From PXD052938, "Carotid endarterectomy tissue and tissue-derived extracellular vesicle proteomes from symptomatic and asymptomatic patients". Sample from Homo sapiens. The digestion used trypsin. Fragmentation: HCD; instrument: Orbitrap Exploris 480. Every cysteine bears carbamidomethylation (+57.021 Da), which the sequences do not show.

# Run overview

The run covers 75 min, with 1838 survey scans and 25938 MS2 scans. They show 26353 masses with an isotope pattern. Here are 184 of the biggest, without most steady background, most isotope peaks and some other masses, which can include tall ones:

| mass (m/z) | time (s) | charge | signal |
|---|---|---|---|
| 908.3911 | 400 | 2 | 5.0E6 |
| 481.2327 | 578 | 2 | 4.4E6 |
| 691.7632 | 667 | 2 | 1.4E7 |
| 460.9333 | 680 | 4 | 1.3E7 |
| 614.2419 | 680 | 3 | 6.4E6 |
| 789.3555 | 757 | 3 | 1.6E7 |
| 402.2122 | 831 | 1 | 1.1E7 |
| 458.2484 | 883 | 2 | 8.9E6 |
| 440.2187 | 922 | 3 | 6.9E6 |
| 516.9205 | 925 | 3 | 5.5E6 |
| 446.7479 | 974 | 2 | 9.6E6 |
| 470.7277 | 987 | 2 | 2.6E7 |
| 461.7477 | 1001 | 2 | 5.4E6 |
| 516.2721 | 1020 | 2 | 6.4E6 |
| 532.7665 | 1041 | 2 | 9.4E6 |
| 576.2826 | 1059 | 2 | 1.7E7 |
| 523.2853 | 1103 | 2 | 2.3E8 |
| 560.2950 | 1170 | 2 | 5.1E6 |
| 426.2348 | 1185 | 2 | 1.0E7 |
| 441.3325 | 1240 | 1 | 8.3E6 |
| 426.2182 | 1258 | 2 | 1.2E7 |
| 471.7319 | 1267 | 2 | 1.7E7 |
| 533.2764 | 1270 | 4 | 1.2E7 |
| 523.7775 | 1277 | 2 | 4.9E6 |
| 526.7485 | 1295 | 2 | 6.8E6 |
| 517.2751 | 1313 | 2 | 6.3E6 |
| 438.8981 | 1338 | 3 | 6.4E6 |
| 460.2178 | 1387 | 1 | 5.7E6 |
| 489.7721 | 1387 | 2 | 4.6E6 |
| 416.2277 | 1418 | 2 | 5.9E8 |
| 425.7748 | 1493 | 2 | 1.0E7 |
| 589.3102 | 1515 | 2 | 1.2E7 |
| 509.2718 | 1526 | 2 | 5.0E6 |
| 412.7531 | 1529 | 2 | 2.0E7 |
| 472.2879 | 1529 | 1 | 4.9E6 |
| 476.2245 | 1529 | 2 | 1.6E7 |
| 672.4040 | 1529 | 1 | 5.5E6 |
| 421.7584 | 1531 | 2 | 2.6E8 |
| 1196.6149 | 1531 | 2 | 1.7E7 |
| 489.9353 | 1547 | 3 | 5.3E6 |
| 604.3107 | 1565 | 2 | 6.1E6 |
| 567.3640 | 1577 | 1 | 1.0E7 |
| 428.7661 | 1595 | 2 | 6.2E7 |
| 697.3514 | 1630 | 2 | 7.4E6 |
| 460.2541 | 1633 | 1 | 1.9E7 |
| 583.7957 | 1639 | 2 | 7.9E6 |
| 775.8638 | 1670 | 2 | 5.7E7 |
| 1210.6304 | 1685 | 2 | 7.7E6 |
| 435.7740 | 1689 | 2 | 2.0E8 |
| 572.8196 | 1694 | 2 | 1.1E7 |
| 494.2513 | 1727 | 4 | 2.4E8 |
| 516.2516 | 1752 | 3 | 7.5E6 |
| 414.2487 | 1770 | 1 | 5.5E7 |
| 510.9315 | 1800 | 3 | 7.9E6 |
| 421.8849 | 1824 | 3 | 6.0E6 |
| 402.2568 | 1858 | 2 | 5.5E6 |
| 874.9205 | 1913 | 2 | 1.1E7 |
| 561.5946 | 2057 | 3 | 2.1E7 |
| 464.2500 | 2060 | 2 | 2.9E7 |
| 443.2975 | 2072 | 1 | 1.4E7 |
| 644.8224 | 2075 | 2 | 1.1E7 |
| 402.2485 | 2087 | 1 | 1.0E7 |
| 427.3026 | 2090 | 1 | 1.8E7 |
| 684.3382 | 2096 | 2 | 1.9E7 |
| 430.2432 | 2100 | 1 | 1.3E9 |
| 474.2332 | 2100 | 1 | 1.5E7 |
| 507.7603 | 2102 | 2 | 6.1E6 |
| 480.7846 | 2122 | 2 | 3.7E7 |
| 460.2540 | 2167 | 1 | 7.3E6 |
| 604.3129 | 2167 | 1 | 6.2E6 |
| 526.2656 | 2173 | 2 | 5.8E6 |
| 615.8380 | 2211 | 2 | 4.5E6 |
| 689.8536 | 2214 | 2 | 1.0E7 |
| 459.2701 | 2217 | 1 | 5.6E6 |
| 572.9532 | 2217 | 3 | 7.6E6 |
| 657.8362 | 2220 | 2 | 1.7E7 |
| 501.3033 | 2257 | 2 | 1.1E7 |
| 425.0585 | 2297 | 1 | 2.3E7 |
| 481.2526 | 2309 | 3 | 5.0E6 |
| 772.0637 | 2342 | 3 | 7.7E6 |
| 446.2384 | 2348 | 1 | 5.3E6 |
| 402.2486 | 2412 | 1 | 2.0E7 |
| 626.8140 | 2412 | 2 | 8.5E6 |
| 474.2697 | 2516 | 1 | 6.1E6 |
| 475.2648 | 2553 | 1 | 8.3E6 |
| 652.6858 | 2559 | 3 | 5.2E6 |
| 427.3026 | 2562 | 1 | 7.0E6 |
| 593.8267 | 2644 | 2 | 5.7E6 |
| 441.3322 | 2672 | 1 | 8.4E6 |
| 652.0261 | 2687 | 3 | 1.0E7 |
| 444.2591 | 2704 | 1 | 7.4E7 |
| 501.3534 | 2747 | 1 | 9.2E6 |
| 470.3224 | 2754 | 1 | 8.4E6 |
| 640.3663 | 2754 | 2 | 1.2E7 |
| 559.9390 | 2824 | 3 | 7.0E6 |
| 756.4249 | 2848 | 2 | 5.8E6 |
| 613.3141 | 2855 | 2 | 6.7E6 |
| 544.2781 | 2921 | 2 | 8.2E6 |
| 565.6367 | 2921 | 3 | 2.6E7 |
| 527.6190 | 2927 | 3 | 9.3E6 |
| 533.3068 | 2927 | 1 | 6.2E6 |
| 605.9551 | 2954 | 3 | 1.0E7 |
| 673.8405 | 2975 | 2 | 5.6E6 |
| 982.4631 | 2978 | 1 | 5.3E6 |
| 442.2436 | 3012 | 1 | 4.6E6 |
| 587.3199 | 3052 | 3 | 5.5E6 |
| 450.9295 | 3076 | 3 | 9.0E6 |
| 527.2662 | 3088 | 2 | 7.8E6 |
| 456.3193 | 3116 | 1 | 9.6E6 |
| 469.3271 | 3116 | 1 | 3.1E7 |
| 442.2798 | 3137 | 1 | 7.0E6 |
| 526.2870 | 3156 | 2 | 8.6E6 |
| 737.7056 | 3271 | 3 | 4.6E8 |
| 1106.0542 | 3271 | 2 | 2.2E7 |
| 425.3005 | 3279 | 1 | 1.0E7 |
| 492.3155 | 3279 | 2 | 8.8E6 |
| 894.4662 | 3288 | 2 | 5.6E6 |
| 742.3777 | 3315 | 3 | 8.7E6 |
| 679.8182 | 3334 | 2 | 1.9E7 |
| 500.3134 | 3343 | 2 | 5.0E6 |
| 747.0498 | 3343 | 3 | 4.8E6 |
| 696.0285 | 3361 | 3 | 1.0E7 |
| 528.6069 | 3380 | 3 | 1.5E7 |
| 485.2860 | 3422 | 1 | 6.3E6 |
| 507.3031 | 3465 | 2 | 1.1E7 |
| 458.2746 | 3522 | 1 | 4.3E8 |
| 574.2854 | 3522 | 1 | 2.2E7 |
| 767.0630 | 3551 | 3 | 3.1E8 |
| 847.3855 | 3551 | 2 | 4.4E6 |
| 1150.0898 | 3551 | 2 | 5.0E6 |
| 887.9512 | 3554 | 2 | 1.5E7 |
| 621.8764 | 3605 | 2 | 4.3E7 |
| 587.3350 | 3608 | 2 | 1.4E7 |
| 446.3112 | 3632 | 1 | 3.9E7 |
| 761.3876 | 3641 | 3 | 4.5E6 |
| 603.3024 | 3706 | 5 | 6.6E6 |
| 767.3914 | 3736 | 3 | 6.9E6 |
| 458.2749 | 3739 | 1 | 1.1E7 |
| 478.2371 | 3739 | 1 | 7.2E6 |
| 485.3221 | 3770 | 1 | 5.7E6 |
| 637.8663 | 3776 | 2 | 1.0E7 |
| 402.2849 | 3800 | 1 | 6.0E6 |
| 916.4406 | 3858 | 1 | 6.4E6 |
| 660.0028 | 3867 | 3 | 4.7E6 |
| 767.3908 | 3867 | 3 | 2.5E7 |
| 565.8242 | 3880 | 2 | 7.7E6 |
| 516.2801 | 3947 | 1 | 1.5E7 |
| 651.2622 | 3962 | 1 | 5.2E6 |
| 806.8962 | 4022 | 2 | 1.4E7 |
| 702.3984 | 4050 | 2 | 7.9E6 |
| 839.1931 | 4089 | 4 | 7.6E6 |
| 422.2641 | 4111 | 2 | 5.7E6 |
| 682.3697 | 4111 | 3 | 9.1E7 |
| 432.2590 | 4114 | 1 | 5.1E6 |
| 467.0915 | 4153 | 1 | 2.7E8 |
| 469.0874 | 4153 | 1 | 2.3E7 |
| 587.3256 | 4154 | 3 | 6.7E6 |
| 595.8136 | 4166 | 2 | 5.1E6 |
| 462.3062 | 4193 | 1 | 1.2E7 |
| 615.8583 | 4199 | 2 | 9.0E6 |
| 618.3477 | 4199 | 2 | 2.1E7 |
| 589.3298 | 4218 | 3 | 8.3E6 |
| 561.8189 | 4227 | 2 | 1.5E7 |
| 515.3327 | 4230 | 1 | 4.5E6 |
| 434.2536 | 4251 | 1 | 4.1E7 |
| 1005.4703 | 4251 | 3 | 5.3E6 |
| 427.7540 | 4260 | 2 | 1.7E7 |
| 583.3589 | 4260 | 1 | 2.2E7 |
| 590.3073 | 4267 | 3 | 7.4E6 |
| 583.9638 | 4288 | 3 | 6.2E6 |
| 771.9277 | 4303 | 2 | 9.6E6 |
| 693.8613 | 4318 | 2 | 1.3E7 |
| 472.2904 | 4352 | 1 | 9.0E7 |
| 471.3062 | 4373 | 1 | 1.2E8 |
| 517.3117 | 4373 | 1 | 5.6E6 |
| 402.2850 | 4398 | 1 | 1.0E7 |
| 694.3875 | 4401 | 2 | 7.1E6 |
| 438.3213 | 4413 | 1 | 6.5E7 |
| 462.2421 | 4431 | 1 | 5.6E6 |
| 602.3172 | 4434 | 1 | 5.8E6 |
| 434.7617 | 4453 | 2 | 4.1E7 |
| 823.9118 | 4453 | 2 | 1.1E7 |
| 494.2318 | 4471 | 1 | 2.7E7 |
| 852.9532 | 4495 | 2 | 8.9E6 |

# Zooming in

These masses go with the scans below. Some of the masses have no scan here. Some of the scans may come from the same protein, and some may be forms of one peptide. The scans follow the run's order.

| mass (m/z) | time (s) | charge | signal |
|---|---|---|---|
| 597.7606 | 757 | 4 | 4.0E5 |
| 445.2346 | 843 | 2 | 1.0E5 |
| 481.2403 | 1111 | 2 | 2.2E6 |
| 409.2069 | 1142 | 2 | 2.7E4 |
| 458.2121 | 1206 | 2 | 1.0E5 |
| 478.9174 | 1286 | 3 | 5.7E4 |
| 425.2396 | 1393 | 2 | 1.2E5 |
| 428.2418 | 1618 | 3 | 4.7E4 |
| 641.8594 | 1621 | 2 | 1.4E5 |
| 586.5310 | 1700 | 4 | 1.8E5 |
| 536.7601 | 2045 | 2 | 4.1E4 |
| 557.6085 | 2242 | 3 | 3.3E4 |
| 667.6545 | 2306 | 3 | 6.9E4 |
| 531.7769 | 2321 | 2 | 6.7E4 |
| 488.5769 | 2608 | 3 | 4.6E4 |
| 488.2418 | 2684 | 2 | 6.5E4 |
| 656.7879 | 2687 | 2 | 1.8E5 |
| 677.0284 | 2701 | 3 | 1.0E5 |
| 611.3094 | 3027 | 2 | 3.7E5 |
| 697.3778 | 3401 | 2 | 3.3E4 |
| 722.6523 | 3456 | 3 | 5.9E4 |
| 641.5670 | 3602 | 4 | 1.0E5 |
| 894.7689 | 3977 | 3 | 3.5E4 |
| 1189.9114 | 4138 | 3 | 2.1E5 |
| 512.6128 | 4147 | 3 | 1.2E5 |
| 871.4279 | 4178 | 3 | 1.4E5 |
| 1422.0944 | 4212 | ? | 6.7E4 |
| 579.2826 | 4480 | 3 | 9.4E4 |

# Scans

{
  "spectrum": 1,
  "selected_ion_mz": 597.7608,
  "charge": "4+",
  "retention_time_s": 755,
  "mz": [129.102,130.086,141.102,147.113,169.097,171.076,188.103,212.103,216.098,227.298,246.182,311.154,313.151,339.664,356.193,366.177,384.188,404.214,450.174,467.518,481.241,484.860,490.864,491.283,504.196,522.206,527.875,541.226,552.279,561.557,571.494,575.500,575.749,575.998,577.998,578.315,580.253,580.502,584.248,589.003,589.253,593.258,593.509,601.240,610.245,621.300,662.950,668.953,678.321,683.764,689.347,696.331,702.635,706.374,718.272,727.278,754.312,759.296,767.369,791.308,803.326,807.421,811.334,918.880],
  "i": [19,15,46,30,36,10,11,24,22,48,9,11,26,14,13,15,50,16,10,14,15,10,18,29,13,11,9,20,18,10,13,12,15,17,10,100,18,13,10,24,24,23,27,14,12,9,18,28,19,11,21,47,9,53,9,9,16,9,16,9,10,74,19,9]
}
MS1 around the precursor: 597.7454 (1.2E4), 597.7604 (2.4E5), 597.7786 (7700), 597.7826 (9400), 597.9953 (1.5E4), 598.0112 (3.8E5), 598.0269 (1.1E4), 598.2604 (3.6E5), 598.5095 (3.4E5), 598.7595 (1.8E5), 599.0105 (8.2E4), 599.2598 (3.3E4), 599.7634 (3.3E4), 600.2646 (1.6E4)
Call: APNTPASGANGDGSMSQTQSGSTVK and a potassium ion in place of a proton (+37.956 Da), position not fixed by the fragments
Estimated confidence: 90%
Other candidates: nothing close
From: Protease 1 (P15636, Achromobacter lyticus), a common contaminant
Peak labels:
578.315 → y6+
807.421 → y8+
706.374 → y7+
384.188 → b4+
696.331 → b8+
141.102 → a2+
169.097 → b2+
147.113 → y1+
491.283 → y5+
593.509 → parent-NH3++++
313.151 → internal-PNT
212.103 → internal-PN
593.258 → parent-H2O++++
216.098 → internal-NT
689.347 → y7-NH3+
678.321 → b8-H2O+
811.334 → y16++
129.102 → y1-H2O+
552.279 → b6+
767.369 → b9+
754.312 → y15++
404.214 → y8++
366.177 → b4-H2O+
481.241 → b5+
130.086 → y1-NH3+
356.193 → a4+
188.103 → internal-NT-CO
621.300 → b7-H2O+
918.880 → y19++
246.182 → y2+

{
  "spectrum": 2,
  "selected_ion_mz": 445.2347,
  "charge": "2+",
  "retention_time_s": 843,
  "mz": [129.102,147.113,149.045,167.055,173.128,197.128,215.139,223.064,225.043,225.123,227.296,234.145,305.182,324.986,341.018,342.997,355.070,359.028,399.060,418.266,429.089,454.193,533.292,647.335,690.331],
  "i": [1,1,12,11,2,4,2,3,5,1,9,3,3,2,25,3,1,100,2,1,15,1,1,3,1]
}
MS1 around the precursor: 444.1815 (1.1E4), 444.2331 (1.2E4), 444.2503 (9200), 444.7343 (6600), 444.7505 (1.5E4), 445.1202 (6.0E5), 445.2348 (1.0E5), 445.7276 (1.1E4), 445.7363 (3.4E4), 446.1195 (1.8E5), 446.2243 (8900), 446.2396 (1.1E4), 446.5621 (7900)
Call: ELNDIASK
Estimated confidence: 90%
Other candidates: nothing close
From: Integrin alpha-X (ITGAX, P20702)
Peak labels:
647.335 → y6+
305.182 → y3+
234.145 → y2+
215.139 → a2+
454.193 → b4-H2O+
418.266 → y4+
147.113 → y1+
533.292 → y5+
129.102 → y1-H2O+
225.123 → b2-H2O+

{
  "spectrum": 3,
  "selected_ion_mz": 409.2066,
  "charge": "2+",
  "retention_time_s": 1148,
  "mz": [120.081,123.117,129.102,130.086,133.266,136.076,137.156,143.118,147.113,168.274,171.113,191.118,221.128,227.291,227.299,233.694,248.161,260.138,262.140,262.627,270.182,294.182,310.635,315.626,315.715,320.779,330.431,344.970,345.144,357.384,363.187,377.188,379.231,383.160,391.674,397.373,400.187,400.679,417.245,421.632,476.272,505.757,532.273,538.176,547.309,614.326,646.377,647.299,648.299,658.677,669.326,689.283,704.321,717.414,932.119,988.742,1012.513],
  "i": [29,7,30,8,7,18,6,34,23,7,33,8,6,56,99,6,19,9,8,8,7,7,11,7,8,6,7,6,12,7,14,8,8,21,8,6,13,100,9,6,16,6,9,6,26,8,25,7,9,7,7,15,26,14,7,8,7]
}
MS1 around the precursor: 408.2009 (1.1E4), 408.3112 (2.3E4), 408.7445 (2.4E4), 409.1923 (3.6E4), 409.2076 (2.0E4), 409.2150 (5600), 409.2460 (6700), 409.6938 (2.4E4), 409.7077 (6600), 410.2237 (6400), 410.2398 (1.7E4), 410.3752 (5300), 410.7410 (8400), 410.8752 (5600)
Call: LGDVNGDK
Estimated confidence: 99%
Other candidates: nothing close
From: Integrin alpha-X (ITGAX, P20702) (or a close relative)
Peak labels:
143.118 → a2+
171.113 → b2+
129.102 → y1-H2O+
704.321 → y7+
147.113 → y1+
532.273 → y5+
130.086 → y1-NH3+
262.140 → y2+
647.299 → y6+

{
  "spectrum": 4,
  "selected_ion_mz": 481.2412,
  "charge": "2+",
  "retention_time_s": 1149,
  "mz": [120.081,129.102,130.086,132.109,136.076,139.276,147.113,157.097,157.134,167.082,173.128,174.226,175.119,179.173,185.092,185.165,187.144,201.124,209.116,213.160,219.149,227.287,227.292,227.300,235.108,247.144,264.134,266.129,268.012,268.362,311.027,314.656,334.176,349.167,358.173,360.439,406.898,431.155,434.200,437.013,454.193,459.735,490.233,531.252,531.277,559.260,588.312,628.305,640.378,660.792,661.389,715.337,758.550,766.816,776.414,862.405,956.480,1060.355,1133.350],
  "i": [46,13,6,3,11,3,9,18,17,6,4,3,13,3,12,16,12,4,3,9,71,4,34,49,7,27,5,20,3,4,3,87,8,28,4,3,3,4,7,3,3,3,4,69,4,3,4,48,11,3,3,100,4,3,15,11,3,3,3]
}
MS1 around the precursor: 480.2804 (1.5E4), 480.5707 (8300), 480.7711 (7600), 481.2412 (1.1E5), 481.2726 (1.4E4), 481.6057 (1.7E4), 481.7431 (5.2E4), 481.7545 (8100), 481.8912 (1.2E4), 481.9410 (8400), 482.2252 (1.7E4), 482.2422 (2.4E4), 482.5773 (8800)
Call: VFSPPGSDR
Estimated confidence: 99%
Other candidates: nothing close
From: Collagen alpha-2(VI) chain (COL6A2, P12110)
Peak labels:
715.337 → y7+
314.656 → y6++
219.149 → a2+
531.252 → y5+
628.305 → y6+
120.081 → F immonium
349.167 → y7-H2O++
247.144 → b2+
266.129 → y5++
157.097 → internal-SP-CO
175.119 → y1+
185.092 → internal-SP
862.405 → y8+
334.176 → b3+
235.108 → internal-FS
434.200 → y4+
167.082 → internal-SP-H2O
358.173 → y7++
454.193 → internal-PPGSD

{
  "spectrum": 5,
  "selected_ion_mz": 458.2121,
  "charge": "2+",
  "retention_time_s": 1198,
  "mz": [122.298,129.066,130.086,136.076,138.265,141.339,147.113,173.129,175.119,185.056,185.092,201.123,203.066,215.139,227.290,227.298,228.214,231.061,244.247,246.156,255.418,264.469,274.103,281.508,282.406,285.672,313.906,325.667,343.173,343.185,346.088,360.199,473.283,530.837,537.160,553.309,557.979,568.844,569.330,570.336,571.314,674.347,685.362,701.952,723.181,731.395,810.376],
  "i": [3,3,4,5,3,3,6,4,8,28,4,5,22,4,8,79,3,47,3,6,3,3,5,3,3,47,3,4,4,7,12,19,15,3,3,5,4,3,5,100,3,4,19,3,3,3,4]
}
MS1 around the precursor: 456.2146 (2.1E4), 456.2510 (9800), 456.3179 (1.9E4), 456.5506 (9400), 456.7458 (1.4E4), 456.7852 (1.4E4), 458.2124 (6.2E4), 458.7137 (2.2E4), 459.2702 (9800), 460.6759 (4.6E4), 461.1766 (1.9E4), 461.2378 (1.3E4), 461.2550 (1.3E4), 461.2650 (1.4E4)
Call: DDDPLNAR
Estimated confidence: 99%
Other candidates: nothing close
From: Collagen alpha-2(VI) chain (COL6A2, P12110)
Peak labels:
570.336 → y5+
285.672 → y5++
231.061 → b2+
203.066 → a2+
685.362 → y6+
360.199 → y3+
473.283 → y4+
346.088 → b3+
175.119 → y1+
343.185 → y6++
246.156 → y2+
553.309 → y5-NH3+
343.173 → y3-NH3+

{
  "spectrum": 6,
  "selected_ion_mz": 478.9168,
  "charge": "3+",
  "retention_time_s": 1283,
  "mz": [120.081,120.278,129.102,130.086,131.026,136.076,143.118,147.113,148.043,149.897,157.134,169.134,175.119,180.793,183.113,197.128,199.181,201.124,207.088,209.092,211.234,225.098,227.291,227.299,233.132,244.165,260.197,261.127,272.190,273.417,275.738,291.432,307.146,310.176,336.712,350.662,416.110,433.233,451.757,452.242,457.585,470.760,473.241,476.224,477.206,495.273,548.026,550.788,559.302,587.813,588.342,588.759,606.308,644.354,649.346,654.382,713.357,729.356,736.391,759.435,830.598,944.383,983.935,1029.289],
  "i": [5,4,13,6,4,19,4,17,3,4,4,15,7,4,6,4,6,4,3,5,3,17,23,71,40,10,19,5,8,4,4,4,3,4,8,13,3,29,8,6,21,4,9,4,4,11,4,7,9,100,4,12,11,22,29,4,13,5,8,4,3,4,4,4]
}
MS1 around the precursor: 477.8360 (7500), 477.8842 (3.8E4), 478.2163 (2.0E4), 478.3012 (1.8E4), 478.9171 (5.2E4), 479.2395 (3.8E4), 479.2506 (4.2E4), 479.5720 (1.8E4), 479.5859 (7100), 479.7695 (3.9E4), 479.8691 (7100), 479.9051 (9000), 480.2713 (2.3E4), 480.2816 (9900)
Call: M[Oxidation]LGQSTEELRVR
Estimated confidence: 99%
Other candidates: nothing close
From: Apolipoprotein E (APOE, P02649)
Peak labels:
587.813 → y10++
233.132 → a2+
644.354 → y11++
457.585 → parent-CH4SO+++
495.273 → y8++
473.241 → parent-NH3+++
559.302 → y9++
272.190 → y4++
451.757 → y7++
336.712 → y5++
175.119 → y1+
550.788 → y9-NH3++
261.127 → b2+
197.128 → b2-CH4SO+

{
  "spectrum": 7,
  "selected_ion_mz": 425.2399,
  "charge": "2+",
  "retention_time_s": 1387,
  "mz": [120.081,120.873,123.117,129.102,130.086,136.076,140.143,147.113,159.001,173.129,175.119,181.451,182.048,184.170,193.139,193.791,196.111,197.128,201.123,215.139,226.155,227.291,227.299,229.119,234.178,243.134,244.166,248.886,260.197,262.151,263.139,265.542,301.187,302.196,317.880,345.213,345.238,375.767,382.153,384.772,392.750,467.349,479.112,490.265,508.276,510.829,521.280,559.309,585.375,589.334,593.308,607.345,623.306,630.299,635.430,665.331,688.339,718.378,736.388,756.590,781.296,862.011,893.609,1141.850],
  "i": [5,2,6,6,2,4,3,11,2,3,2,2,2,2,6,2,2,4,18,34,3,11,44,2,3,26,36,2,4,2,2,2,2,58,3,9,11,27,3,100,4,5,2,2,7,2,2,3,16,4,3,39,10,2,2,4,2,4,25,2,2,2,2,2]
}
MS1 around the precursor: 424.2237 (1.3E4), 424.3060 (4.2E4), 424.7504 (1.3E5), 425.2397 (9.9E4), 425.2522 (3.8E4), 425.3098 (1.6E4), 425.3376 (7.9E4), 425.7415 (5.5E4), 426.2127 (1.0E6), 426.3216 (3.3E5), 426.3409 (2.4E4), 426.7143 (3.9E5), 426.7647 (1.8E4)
Call: LEVYTPK
Estimated confidence: 99%
Other candidates: nothing close
From: Myelin protein zero-like protein 1 (MPZL1, O95297)
Peak labels:
607.345 → y5+
244.166 → y2+
215.139 → a2+
243.134 → b2+
736.388 → y6+
147.113 → y1+
345.213 → y3+
508.276 → y4+
129.102 → y1-H2O+
589.334 → y5-H2O+
718.378 → y6-H2O+
136.076 → Y immonium
226.155 → y2-H2O+
490.265 → y4-H2O+
130.086 → y1-NH3+

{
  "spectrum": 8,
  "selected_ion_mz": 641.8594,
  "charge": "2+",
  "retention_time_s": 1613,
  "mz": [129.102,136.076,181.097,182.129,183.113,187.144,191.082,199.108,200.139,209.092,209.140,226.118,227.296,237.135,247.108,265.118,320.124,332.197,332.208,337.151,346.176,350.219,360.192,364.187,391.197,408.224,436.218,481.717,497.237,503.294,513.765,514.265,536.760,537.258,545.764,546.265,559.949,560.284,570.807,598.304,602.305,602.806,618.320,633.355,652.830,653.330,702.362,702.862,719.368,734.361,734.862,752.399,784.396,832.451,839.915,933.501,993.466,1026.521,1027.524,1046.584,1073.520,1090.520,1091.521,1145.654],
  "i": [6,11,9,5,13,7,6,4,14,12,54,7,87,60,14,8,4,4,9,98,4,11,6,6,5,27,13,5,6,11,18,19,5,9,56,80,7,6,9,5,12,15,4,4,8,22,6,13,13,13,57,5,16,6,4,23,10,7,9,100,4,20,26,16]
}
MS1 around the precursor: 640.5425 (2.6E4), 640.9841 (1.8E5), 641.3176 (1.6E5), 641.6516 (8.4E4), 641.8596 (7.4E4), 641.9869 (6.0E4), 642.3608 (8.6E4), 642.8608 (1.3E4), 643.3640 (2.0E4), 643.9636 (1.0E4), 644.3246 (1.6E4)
Call: HVLTLTDQVTR
Estimated confidence: 99%
Other candidates: nothing close
From: Integrin beta-3 (ITGB3, P05106)
Peak labels:
1046.584 → y9+
237.135 → b2+
209.140 → a2+
933.501 → y8+
1145.654 → y10+
719.368 → y6+
350.219 → b3+
503.294 → y4+
332.208 → b3-H2O+
360.192 → y6++
832.451 → y7+
618.320 → y5+

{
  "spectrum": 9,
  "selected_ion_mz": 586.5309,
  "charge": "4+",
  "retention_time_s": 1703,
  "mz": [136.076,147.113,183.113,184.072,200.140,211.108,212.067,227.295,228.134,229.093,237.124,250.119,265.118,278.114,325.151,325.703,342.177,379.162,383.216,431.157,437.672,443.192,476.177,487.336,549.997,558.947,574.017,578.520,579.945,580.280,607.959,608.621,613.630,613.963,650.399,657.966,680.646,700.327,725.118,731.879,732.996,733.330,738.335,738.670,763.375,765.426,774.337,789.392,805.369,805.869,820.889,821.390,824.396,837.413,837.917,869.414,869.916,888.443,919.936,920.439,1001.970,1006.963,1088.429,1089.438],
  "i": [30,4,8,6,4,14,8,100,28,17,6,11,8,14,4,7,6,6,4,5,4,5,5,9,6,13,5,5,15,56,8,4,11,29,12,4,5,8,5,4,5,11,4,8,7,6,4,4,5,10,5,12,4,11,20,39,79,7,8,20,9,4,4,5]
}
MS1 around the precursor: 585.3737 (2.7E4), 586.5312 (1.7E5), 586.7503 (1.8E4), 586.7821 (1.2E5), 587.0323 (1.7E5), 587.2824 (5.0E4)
Call: INNYTPDM[Oxidation]NREDVDYAIRK
Estimated confidence: 99%
Other candidates: nothing close
From: Macrophage metalloelastase (MMP12, P39900)
Peak labels:
869.916 → y14++ M+1
869.414 → y14++
136.076 → Y immonium
228.134 → b2+
837.917 → y14-CH4SO++ M+1
579.945 → y14+++
211.108 → b2-NH3+
650.399 → y5+
837.413 → y14-CH4SO++
613.630 → y15+++
487.336 → y4+
919.936 → y15++
325.703 → y5++
763.375 → y12++
342.177 → b3+
765.426 → y6+
379.162 → internal-NYT
820.889 → y13++
383.216 → y6++
200.140 → a2+
325.151 → b3-NH3+
147.113 → y1+

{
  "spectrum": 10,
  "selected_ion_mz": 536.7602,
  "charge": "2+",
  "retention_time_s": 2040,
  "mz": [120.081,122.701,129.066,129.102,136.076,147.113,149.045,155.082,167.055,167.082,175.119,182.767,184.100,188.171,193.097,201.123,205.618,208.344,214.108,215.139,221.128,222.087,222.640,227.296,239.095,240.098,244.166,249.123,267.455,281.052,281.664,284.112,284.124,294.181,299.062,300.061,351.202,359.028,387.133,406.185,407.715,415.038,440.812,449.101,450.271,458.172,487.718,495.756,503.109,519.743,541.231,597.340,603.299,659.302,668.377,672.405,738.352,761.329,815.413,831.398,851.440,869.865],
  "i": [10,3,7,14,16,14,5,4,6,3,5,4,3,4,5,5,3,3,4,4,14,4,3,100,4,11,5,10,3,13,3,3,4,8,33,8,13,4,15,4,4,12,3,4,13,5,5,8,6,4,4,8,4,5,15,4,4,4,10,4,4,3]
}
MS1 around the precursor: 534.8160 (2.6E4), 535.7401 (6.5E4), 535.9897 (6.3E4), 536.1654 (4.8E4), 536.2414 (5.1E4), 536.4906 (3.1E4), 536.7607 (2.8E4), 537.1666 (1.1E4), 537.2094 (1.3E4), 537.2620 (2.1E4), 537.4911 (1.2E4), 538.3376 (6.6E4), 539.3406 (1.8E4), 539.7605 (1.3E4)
Call: EQM[Oxidation]AFVGFK
Estimated confidence: 99%
Other candidates: nothing close
From: Cell migration-inducing and hyaluronan-binding protein (CEMIP, Q8WUJ3)
Peak labels:
668.377 → y6+
387.133 → b3-H2O+
147.113 → y1+
129.102 → y1-H2O+
351.202 → y3+
450.271 → y4+
240.098 → b2-H2O+
120.081 → F immonium
815.413 → y7+
597.340 → y5+
294.181 → y2+
458.172 → b4-H2O+
761.329 → b7-H2O+

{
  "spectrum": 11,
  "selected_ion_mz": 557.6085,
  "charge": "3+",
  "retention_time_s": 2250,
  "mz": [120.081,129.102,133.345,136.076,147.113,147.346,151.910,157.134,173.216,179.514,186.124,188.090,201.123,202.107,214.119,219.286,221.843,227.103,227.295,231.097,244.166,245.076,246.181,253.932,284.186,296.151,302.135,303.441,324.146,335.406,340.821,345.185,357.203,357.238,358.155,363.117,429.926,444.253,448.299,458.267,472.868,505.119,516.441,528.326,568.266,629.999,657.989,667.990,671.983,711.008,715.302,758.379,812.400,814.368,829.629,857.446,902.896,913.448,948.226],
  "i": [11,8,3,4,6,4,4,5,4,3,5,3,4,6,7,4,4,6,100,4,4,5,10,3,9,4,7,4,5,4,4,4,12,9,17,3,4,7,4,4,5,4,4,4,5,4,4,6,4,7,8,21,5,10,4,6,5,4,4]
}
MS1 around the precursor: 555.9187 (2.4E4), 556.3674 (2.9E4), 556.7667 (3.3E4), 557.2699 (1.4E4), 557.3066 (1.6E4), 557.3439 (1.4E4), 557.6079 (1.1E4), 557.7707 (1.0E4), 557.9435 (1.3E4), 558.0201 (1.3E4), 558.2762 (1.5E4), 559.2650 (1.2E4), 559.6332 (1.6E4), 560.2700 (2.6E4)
Call: HWPFM[Oxidation]VVNDAGR[Deamidated]PK
Estimated confidence: 50%
Other candidates: HWPFM[Oxidation]VVN[Deamidated]DAGRPK [35%]
From: Heat shock cognate 71 kDa protein (HSPA8, P11142)
Peak labels, assuming the first:
758.379 → y7+
358.155 → b5++
120.081 → F immonium
814.368 → b6+
129.102 → y1-H2O+
715.302 → b5+
857.446 → y8+
147.113 → y1+
568.266 → b4+
324.146 → b2+
913.448 → b7+
296.151 → a2+
244.166 → y2+

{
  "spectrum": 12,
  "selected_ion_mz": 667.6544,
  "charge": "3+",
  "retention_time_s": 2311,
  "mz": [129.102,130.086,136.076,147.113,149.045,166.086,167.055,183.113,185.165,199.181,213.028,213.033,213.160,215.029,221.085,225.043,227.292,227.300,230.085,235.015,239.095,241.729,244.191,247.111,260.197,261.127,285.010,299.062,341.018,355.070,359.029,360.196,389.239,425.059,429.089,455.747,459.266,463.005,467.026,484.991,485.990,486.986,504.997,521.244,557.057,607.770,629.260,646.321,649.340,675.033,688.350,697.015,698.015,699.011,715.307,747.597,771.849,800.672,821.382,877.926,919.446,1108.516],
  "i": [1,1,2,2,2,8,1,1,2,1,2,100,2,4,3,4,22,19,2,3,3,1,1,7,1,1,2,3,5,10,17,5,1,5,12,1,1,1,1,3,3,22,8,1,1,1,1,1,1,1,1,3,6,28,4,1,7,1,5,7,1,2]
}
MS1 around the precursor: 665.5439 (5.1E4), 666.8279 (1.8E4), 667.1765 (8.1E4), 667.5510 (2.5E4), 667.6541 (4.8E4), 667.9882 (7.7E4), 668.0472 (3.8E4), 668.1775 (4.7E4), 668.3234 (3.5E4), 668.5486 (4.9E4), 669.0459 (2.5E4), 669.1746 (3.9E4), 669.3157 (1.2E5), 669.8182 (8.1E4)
Call: VM[Oxidation]IVITDGESHDSPDLEK
Estimated confidence: 90%
Other candidates: nothing close
From: Integrin alpha-11 (ITGA11, Q9UKX5)
Peak labels:
247.111 → b2+
877.926 → y16++
771.849 → y14++
821.382 → y15++
360.196 → b3+
715.307 → y13++
147.113 → y1+
646.321 → parent-CH4SO+++
688.350 → y6+
129.102 → y1-H2O+
130.086 → y1-NH3+
183.113 → b2-CH4SO+
459.266 → b4+
389.239 → y3+

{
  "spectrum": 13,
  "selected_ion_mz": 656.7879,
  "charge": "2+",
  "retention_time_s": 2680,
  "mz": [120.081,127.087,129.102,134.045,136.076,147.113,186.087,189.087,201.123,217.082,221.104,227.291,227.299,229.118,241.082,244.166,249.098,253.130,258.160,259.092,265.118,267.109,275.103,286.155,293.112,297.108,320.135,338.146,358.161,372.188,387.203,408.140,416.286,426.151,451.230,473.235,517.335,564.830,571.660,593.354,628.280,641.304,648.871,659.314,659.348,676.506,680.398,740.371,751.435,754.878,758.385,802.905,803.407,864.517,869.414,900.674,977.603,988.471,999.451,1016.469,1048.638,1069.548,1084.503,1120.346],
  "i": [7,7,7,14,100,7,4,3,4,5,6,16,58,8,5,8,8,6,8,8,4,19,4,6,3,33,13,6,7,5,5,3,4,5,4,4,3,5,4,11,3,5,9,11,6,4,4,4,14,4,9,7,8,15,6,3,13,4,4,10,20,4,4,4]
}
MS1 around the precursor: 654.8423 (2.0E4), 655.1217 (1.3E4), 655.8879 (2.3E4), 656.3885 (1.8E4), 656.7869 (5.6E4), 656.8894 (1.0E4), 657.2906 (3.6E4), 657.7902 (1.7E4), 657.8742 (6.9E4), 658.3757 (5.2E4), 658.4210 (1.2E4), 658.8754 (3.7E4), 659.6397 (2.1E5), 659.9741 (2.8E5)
Call: VWTSGQVEEYD
Estimated confidence: 99%
Other candidates: nothing close
From: Aquaporin-1 (AQP1, P29972)
Peak labels:
136.076 → Y immonium
297.108 → y2+
134.045 → y1+
659.314 → b6+
1016.469 → b9+
758.385 → b7+
258.160 → a2+
358.161 → internal-VEE
869.414 → b8-H2O+
286.155 → b2+
387.203 → b3+
426.151 → y3+
641.304 → b6-H2O+
372.188 → internal-SGQV
988.471 → a9+
740.371 → b7-H2O+
999.451 → b9-NH3+
408.140 → y3-H2O+

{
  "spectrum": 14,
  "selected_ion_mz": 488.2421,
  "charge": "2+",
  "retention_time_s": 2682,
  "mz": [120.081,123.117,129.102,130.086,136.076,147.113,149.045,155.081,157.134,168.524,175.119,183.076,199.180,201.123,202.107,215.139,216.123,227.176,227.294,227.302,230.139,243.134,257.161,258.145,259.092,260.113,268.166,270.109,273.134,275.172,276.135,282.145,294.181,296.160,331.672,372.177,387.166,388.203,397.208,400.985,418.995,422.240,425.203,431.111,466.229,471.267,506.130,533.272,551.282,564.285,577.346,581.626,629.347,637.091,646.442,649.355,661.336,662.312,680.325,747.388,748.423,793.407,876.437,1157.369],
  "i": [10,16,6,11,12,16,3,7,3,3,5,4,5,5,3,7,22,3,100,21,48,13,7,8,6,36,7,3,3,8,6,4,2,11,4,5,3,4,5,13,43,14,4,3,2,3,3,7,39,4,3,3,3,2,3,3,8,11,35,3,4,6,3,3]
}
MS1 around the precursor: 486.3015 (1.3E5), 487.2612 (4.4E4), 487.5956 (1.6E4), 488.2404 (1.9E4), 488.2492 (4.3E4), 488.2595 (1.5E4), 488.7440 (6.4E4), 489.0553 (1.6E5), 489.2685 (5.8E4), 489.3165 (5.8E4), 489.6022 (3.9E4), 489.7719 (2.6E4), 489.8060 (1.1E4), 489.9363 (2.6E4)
Call: [Gln->pyro-Glu]-QALEEFQK
Estimated confidence: 99%
Other candidates: nothing close
From: Complement component C8 beta chain (C8B, P07358)
Peak labels:
551.282 → y4+
680.325 → y5+
147.113 → y1+
422.240 → y3+
130.086 → y1-NH3+
662.312 → y5-H2O+
296.160 → b3+
120.081 → F immonium
258.145 → y2-NH3+
275.172 → y2+
257.161 → y2-H2O+
533.272 → y4-H2O+
268.166 → a3+
155.081 → a2+
793.407 → y6+
129.102 → y1-H2O+
372.177 → internal-LEE
397.208 → y6++
425.203 → b4+
388.203 → y6-H2O++
183.076 → b2+

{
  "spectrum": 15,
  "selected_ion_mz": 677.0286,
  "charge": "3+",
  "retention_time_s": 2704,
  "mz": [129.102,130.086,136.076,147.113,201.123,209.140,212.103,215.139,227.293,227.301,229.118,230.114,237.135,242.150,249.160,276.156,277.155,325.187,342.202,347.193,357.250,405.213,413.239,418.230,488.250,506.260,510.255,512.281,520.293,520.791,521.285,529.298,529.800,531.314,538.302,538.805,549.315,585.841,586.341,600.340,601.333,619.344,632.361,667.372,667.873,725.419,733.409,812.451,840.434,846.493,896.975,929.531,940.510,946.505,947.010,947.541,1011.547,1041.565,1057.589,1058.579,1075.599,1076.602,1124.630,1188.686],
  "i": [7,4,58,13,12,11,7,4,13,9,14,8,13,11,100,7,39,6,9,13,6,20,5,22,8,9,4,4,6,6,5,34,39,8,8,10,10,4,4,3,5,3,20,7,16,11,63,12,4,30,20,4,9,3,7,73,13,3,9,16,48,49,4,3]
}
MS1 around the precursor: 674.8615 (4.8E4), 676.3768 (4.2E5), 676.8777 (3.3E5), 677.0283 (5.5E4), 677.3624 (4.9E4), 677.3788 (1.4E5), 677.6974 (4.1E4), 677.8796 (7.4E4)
Call: HVLTLTDQVTRFNEEVK
Estimated confidence: 90%
Other candidates: nothing close
From: Integrin beta-3 (ITGB3, P05106)
Peak labels:
896.975 → y15++
237.135 → b2+
147.113 → y1+
209.140 → a2+
129.102 → y1-H2O+
947.010 → y16++ M+1
840.434 → y14++
130.086 → y1-NH3+
946.505 → y16++

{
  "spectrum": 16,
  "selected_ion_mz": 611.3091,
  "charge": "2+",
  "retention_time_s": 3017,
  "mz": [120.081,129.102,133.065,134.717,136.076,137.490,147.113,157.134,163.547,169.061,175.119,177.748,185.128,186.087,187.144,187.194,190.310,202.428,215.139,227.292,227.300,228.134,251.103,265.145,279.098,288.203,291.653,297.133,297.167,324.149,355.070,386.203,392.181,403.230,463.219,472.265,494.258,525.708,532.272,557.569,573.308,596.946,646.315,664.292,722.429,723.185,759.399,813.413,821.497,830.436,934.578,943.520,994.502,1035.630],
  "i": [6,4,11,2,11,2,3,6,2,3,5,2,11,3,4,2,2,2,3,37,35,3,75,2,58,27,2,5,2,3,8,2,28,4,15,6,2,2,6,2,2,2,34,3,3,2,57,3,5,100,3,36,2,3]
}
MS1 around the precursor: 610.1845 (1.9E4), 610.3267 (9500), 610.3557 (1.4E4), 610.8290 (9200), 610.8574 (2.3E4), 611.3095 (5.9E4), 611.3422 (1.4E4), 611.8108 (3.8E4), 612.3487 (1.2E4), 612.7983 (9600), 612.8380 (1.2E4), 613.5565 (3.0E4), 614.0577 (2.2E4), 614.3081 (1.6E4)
Call: DYIALNEDLR
Estimated confidence: 99%
Other candidates: nothing close
From: HLA class I histocompatibility antigen, A alpha chain (HLA-A, P04439) (or a close relative)
Peak labels:
830.436 → y7+
251.103 → a2+
279.098 → b2+
759.399 → y6+
943.520 → y8+
646.315 → y5+
392.181 → b3+
288.203 → y2+
463.219 → b4+
136.076 → Y immonium
185.128 → internal-IA
157.134 → internal-IA-CO
532.272 → y4+
472.265 → y8++
175.119 → y1+
403.230 → y3+
813.413 → y7-NH3+
228.134 → internal-LN
386.203 → y3-NH3+

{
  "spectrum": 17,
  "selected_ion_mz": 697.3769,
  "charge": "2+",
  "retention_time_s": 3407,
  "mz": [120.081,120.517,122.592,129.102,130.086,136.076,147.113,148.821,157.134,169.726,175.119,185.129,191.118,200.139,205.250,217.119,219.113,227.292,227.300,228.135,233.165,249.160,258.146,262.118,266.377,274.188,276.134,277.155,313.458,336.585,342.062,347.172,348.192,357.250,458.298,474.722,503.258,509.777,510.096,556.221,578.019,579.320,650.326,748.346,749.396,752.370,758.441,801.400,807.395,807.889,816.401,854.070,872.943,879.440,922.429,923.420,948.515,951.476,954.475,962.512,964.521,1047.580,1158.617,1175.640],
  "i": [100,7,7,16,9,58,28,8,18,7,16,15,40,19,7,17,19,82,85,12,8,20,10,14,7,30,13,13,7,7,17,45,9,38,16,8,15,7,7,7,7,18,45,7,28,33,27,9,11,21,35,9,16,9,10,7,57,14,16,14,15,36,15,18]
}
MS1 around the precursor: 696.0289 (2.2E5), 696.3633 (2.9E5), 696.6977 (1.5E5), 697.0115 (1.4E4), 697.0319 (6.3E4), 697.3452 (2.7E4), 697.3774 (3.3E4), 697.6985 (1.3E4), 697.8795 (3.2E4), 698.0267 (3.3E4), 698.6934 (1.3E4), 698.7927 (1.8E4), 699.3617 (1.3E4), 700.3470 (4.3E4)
Call: AFQVW[Trp->Kynurenin]SNVTPLK
Estimated confidence: 90%
Other candidates: nothing close
From: Macrophage metalloelastase (MMP12, P39900)
Peak labels:
120.081 → F immonium
948.515 → y8+
347.172 → b3+
191.118 → a2+
357.250 → y3+
1047.580 → y9+
147.113 → y1+
758.441 → y7+
219.113 → b2+
579.320 → y10-H2O++
1175.640 → y10+
129.102 → y1-H2O+
458.298 → y4+
1158.617 → y10-NH3+
130.086 → y1-NH3+

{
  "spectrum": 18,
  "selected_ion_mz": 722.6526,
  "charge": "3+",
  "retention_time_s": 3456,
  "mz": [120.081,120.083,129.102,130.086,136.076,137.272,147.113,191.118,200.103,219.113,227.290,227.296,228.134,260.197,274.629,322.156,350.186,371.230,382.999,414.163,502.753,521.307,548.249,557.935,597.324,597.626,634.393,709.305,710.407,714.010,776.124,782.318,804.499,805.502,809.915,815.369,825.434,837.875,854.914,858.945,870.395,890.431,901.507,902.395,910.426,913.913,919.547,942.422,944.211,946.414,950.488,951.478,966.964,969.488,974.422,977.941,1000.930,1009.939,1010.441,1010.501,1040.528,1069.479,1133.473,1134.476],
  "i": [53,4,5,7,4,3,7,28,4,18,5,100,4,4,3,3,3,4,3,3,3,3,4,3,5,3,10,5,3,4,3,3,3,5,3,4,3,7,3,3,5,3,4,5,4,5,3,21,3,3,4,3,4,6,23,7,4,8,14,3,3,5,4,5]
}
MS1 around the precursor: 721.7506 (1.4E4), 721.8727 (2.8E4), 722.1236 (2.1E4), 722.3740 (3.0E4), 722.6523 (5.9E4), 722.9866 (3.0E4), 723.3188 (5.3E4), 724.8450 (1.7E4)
Call: FAGSESAVFHGFFSM[Oxidation]PEM[Oxidation]R
Estimated confidence: 99%
Other candidates: nothing close
From: Integrin alpha-3 (ITGA3, P26006)
Peak labels:
120.081 → F immonium
191.118 → a2+
974.422 → y17++
942.422 → y17-CH4SO++
219.113 → b2+
1010.441 → y18++ M+1
1009.939 → y18++
837.875 → y14++
977.941 → y18-CH4SO++
870.395 → y15-CH4SO++
1069.479 → y9-CH4SO+
1134.476 → y9+ M+1
709.305 → y11++
902.395 → y15++
1000.930 → y18-H2O++
548.249 → y4+
1133.473 → y9+
322.156 → y2+
274.629 → y4++
782.318 → y6+

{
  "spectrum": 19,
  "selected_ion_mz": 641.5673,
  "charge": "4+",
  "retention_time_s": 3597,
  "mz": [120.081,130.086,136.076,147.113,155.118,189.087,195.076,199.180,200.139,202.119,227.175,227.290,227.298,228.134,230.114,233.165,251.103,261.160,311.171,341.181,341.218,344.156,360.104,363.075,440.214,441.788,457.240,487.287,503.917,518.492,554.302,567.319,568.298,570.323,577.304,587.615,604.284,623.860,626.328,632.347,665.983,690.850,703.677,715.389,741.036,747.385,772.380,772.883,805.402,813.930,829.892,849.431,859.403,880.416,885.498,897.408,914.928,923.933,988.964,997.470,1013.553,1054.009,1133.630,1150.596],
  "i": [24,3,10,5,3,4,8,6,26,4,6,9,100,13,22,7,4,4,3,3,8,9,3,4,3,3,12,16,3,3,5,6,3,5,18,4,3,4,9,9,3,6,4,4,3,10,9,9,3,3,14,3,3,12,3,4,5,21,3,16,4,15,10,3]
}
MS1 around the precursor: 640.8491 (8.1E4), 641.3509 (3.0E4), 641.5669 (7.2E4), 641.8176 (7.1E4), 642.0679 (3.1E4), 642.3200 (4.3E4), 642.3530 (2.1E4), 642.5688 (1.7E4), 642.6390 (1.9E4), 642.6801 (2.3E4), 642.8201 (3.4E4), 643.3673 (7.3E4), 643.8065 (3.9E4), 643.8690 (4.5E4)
Call: TQNILFSTDYETHEFHLPSGVK
Estimated confidence: 99%
Other candidates: nothing close
From: Beta-sarcoglycan (SGCB, Q16585)
Peak labels:
200.139 → internal-NI-CO
120.081 → F immonium
230.114 → b2+
923.933 → y16++
487.287 → y5+
997.470 → y17++
1054.009 → y18++
829.892 → y14++
228.134 → internal-NI
457.240 → b4+
880.416 → y15++
136.076 → Y immonium
772.883 → y13++ M+1
344.156 → b3+
772.380 → y13++
626.328 → y11++
341.218 → internal-NIL
233.165 → internal-LF-CO
199.180 → internal-IL-CO
227.175 → internal-IL
690.850 → y12++
914.928 → y16-H2O++
570.323 → b5+
147.113 → y1+
202.119 → a2+
261.160 → internal-LF
189.087 → internal-ST
1150.596 → y10+
341.181 → internal-PSGV
440.214 → b4-NH3+
130.086 → y1-NH3+

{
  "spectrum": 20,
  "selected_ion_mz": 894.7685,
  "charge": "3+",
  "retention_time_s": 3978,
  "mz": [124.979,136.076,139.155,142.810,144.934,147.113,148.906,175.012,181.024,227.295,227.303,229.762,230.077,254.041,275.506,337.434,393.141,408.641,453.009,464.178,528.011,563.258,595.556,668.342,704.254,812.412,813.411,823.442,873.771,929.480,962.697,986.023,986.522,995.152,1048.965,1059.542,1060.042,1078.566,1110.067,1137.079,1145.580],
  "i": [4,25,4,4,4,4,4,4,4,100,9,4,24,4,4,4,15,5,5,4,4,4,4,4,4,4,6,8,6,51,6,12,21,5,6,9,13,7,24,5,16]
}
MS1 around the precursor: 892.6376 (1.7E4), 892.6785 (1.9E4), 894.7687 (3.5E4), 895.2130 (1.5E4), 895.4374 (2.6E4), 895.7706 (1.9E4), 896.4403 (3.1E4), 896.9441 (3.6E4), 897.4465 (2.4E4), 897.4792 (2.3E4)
Call: NDYATM[Oxidation]LPDSTEIDQDTINRIIK
Estimated confidence: 90%
Other candidates: nothing close
From: Collagen alpha-2(VI) chain (COL6A2, P12110)
Peak labels:
929.480 → y16++
136.076 → Y immonium
1110.067 → y19++
230.077 → b2+
986.522 → y17++ M+1
1145.580 → y20++
393.141 → b3+
1060.042 → y18++ M+1
986.023 → y17++
1059.542 → y18++
823.442 → y14++
1137.079 → y20-NH3++
147.113 → y1+
464.178 → b4+

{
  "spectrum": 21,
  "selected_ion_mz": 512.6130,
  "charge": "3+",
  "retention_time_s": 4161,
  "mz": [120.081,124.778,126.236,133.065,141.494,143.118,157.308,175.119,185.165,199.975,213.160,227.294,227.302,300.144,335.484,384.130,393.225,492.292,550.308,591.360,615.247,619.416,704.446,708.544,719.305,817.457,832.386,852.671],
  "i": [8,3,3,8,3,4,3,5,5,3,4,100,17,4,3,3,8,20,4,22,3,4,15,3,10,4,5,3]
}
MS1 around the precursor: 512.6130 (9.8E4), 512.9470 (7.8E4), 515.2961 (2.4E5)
Call: INTGM[Oxidation]ADILVVFAR
Estimated confidence: 90%
Other candidates: nothing close
From: Macrophage metalloelastase (MMP12, P39900)
Peak labels:
591.360 → y5+
492.292 → y4+
704.446 → y6+
719.305 → b7+
393.225 → y3+
120.081 → F immonium
832.386 → b8+
175.119 → y1+

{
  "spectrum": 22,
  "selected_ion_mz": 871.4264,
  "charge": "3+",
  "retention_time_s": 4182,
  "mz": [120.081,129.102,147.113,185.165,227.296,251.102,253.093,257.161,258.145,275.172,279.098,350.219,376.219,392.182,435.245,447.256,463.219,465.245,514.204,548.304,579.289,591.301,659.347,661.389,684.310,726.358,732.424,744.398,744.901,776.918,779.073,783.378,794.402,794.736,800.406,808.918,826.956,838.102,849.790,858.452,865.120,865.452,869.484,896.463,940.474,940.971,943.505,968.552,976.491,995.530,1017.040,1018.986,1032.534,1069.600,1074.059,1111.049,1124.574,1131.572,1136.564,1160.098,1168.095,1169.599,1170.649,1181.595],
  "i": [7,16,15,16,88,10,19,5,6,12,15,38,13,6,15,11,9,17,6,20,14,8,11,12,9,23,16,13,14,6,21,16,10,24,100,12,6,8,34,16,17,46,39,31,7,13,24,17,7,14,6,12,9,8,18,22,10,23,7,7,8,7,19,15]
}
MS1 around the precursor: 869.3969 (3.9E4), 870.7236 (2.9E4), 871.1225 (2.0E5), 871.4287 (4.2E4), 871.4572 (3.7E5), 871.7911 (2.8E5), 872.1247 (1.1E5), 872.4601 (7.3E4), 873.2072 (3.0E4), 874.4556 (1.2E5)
Compared with scan 16, this peptide measures about 1390.65 Da heavier. Shared peaks include scan 16's b2+, b3+ and b4+.
Call: DYIALNEDLRSWTAADM[Oxidation]AAQITK
Estimated confidence: 90%
Other candidates: nothing close
From: HLA class I histocompatibility antigen, A alpha chain (HLA-A, P04439) (or a close relative)
Peak labels:
1111.049 → y20++
129.102 → y1-H2O+
279.098 → b2+
147.113 → y1+
1018.986 → y18++
251.102 → a2+
463.219 → b4+
1136.564 → y11+
392.182 → b3+
Probable co-eluting peptide: VIHDNFGIVEGLM[Oxidation]TTVHAITATQK/3 at m/z 871.12, with y2+ 275.172, b3+ 350.219, y3+ 376.219, y4+ 447.256, b4+ 465.245, y5+ 548.304, b5+ 579.289, y6+ 661.389, b6+ 726.358, y7+ 732.424, b7+ 783.378, y8+ 869.484, b8+ 896.463, y9+ 968.552, b9+ 995.530, y10+ 1069.600, b10+ 1124.574, y11+ 1170.649, b11+ 1181.595

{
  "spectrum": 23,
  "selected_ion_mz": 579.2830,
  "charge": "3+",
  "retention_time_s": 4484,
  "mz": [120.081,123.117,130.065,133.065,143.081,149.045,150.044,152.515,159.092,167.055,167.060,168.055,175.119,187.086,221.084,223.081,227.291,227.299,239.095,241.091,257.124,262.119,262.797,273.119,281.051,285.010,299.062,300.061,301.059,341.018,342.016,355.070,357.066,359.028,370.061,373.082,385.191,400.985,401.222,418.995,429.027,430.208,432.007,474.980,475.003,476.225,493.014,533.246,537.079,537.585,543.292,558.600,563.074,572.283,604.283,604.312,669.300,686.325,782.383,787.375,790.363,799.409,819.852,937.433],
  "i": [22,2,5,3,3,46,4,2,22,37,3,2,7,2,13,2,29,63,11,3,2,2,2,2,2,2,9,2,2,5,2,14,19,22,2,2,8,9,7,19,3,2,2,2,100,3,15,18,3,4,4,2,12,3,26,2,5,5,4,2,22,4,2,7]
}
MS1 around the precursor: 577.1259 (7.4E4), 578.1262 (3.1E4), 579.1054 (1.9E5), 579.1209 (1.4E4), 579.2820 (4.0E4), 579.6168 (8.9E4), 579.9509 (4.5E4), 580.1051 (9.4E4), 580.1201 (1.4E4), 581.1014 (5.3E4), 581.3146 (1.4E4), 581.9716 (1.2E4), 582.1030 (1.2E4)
Call: AANPAFNLFWAGWDR
Estimated confidence: 99%
Other candidates: nothing close
From: Protease 1 (P15636, Achromobacter lyticus), a common contaminant
Peak labels:
604.283 → y5+
120.081 → F immonium
159.092 → W immonium
790.363 → y6+
533.246 → y4+
937.433 → y7+
175.119 → y1+
686.325 → b7+
669.300 → b7-NH3+
782.383 → b8-NH3+
543.292 → internal-PAFNL
799.409 → b8+
143.081 → b2+
572.283 → b6+
476.225 → y3+
257.124 → b3+
273.119 → y2-NH3+
430.208 → internal-NPAF

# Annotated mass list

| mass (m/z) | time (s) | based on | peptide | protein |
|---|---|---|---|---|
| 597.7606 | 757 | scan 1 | APNTPASGANGDGSMSQTQSGSTVK with a potassium ion in place of a proton (+37.956 Da); the site is not settled | Protease 1 (P15636) of Achromobacter lyticus, a contaminant |
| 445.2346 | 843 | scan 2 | ELNDIASK | ITGAX |
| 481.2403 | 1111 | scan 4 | VFSPPGSDR | COL6A2 |
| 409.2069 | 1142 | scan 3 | LGDVNGDK | ITGAX (or a close relative) |
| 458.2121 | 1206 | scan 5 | DDDPLNAR | COL6A2 |
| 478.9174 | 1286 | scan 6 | M[Oxidation]LGQSTEELRVR | APOE |
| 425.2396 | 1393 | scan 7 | LEVYTPK | MPZL1 |
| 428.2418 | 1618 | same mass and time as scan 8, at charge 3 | HVLTLTDQVTR | ITGB3 |
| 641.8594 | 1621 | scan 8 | HVLTLTDQVTR | ITGB3 |
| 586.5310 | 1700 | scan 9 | INNYTPDM[Oxidation]NREDVDYAIRK | MMP12 |
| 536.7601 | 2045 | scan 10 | EQM[Oxidation]AFVGFK | CEMIP |
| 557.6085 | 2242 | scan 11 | HWPFM[Oxidation]VVNDAGR[Deamidated]PK (site uncertain) | HSPA8 |
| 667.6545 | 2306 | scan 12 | VM[Oxidation]IVITDGESHDSPDLEK | ITGA11 |
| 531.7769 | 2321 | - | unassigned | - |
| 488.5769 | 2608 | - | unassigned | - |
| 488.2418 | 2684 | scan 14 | [Gln->pyro-Glu]-QALEEFQK | C8B |
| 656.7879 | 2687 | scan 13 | VWTSGQVEEYD | AQP1 |
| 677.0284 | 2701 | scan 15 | HVLTLTDQVTRFNEEVK | ITGB3 |
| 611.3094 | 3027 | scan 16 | DYIALNEDLR | HLA-A (or a close relative) |
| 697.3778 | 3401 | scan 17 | AFQVW[Trp->Kynurenin]SNVTPLK | MMP12 |
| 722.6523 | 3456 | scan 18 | FAGSESAVFHGFFSM[Oxidation]PEM[Oxidation]R | ITGA3 |
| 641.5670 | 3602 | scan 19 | TQNILFSTDYETHEFHLPSGVK | SGCB |
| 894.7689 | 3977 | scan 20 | NDYATM[Oxidation]LPDSTEIDQDTINRIIK | COL6A2 |
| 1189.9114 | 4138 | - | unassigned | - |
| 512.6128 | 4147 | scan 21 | INTGM[Oxidation]ADILVVFAR | MMP12 |
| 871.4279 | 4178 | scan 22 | DYIALNEDLRSWTAADM[Oxidation]AAQITK | HLA-A (or a close relative) |
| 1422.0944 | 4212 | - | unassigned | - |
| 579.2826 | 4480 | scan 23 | AANPAFNLFWAGWDR | Protease 1 (P15636) of Achromobacter lyticus, a contaminant |

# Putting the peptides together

- Scans 1 and 23: 2 peptides of Protease 1 (P15636, Achromobacter lyticus), a common contaminant. These scans cover residues 287-311 and 327-341 of its 653 residues.
- Scans 2 and 3: 2 peptides of Integrin alpha-X (ITGAX, P20702). These scans cover residues 300-307 and 528-535 of its 1163 residues. 1 of the peptides could also come from a close relative.
- Scans 4, 5 and 20: 3 peptides of Collagen alpha-2(VI) chain (COL6A2, P12110). These scans cover residues 107-115, 214-236 and 869-876 of its 1019 residues.
- Scans 8 and 15: 2 peptides of Integrin beta-3 (ITGB3, P05106). These scans cover residues 218-234 of its 788 residues.
- Scans 9, 17 and 21: 3 peptides of Macrophage metalloelastase (MMP12, P39900). These scans cover residues 118-148 and 152-165 of its 470 residues.
- Scans 16 and 22: 2 peptides of HLA class I histocompatibility antigen, A alpha chain (HLA-A, P04439). These scans cover residues 146-168 of its 365 residues. Each could also come from a close relative.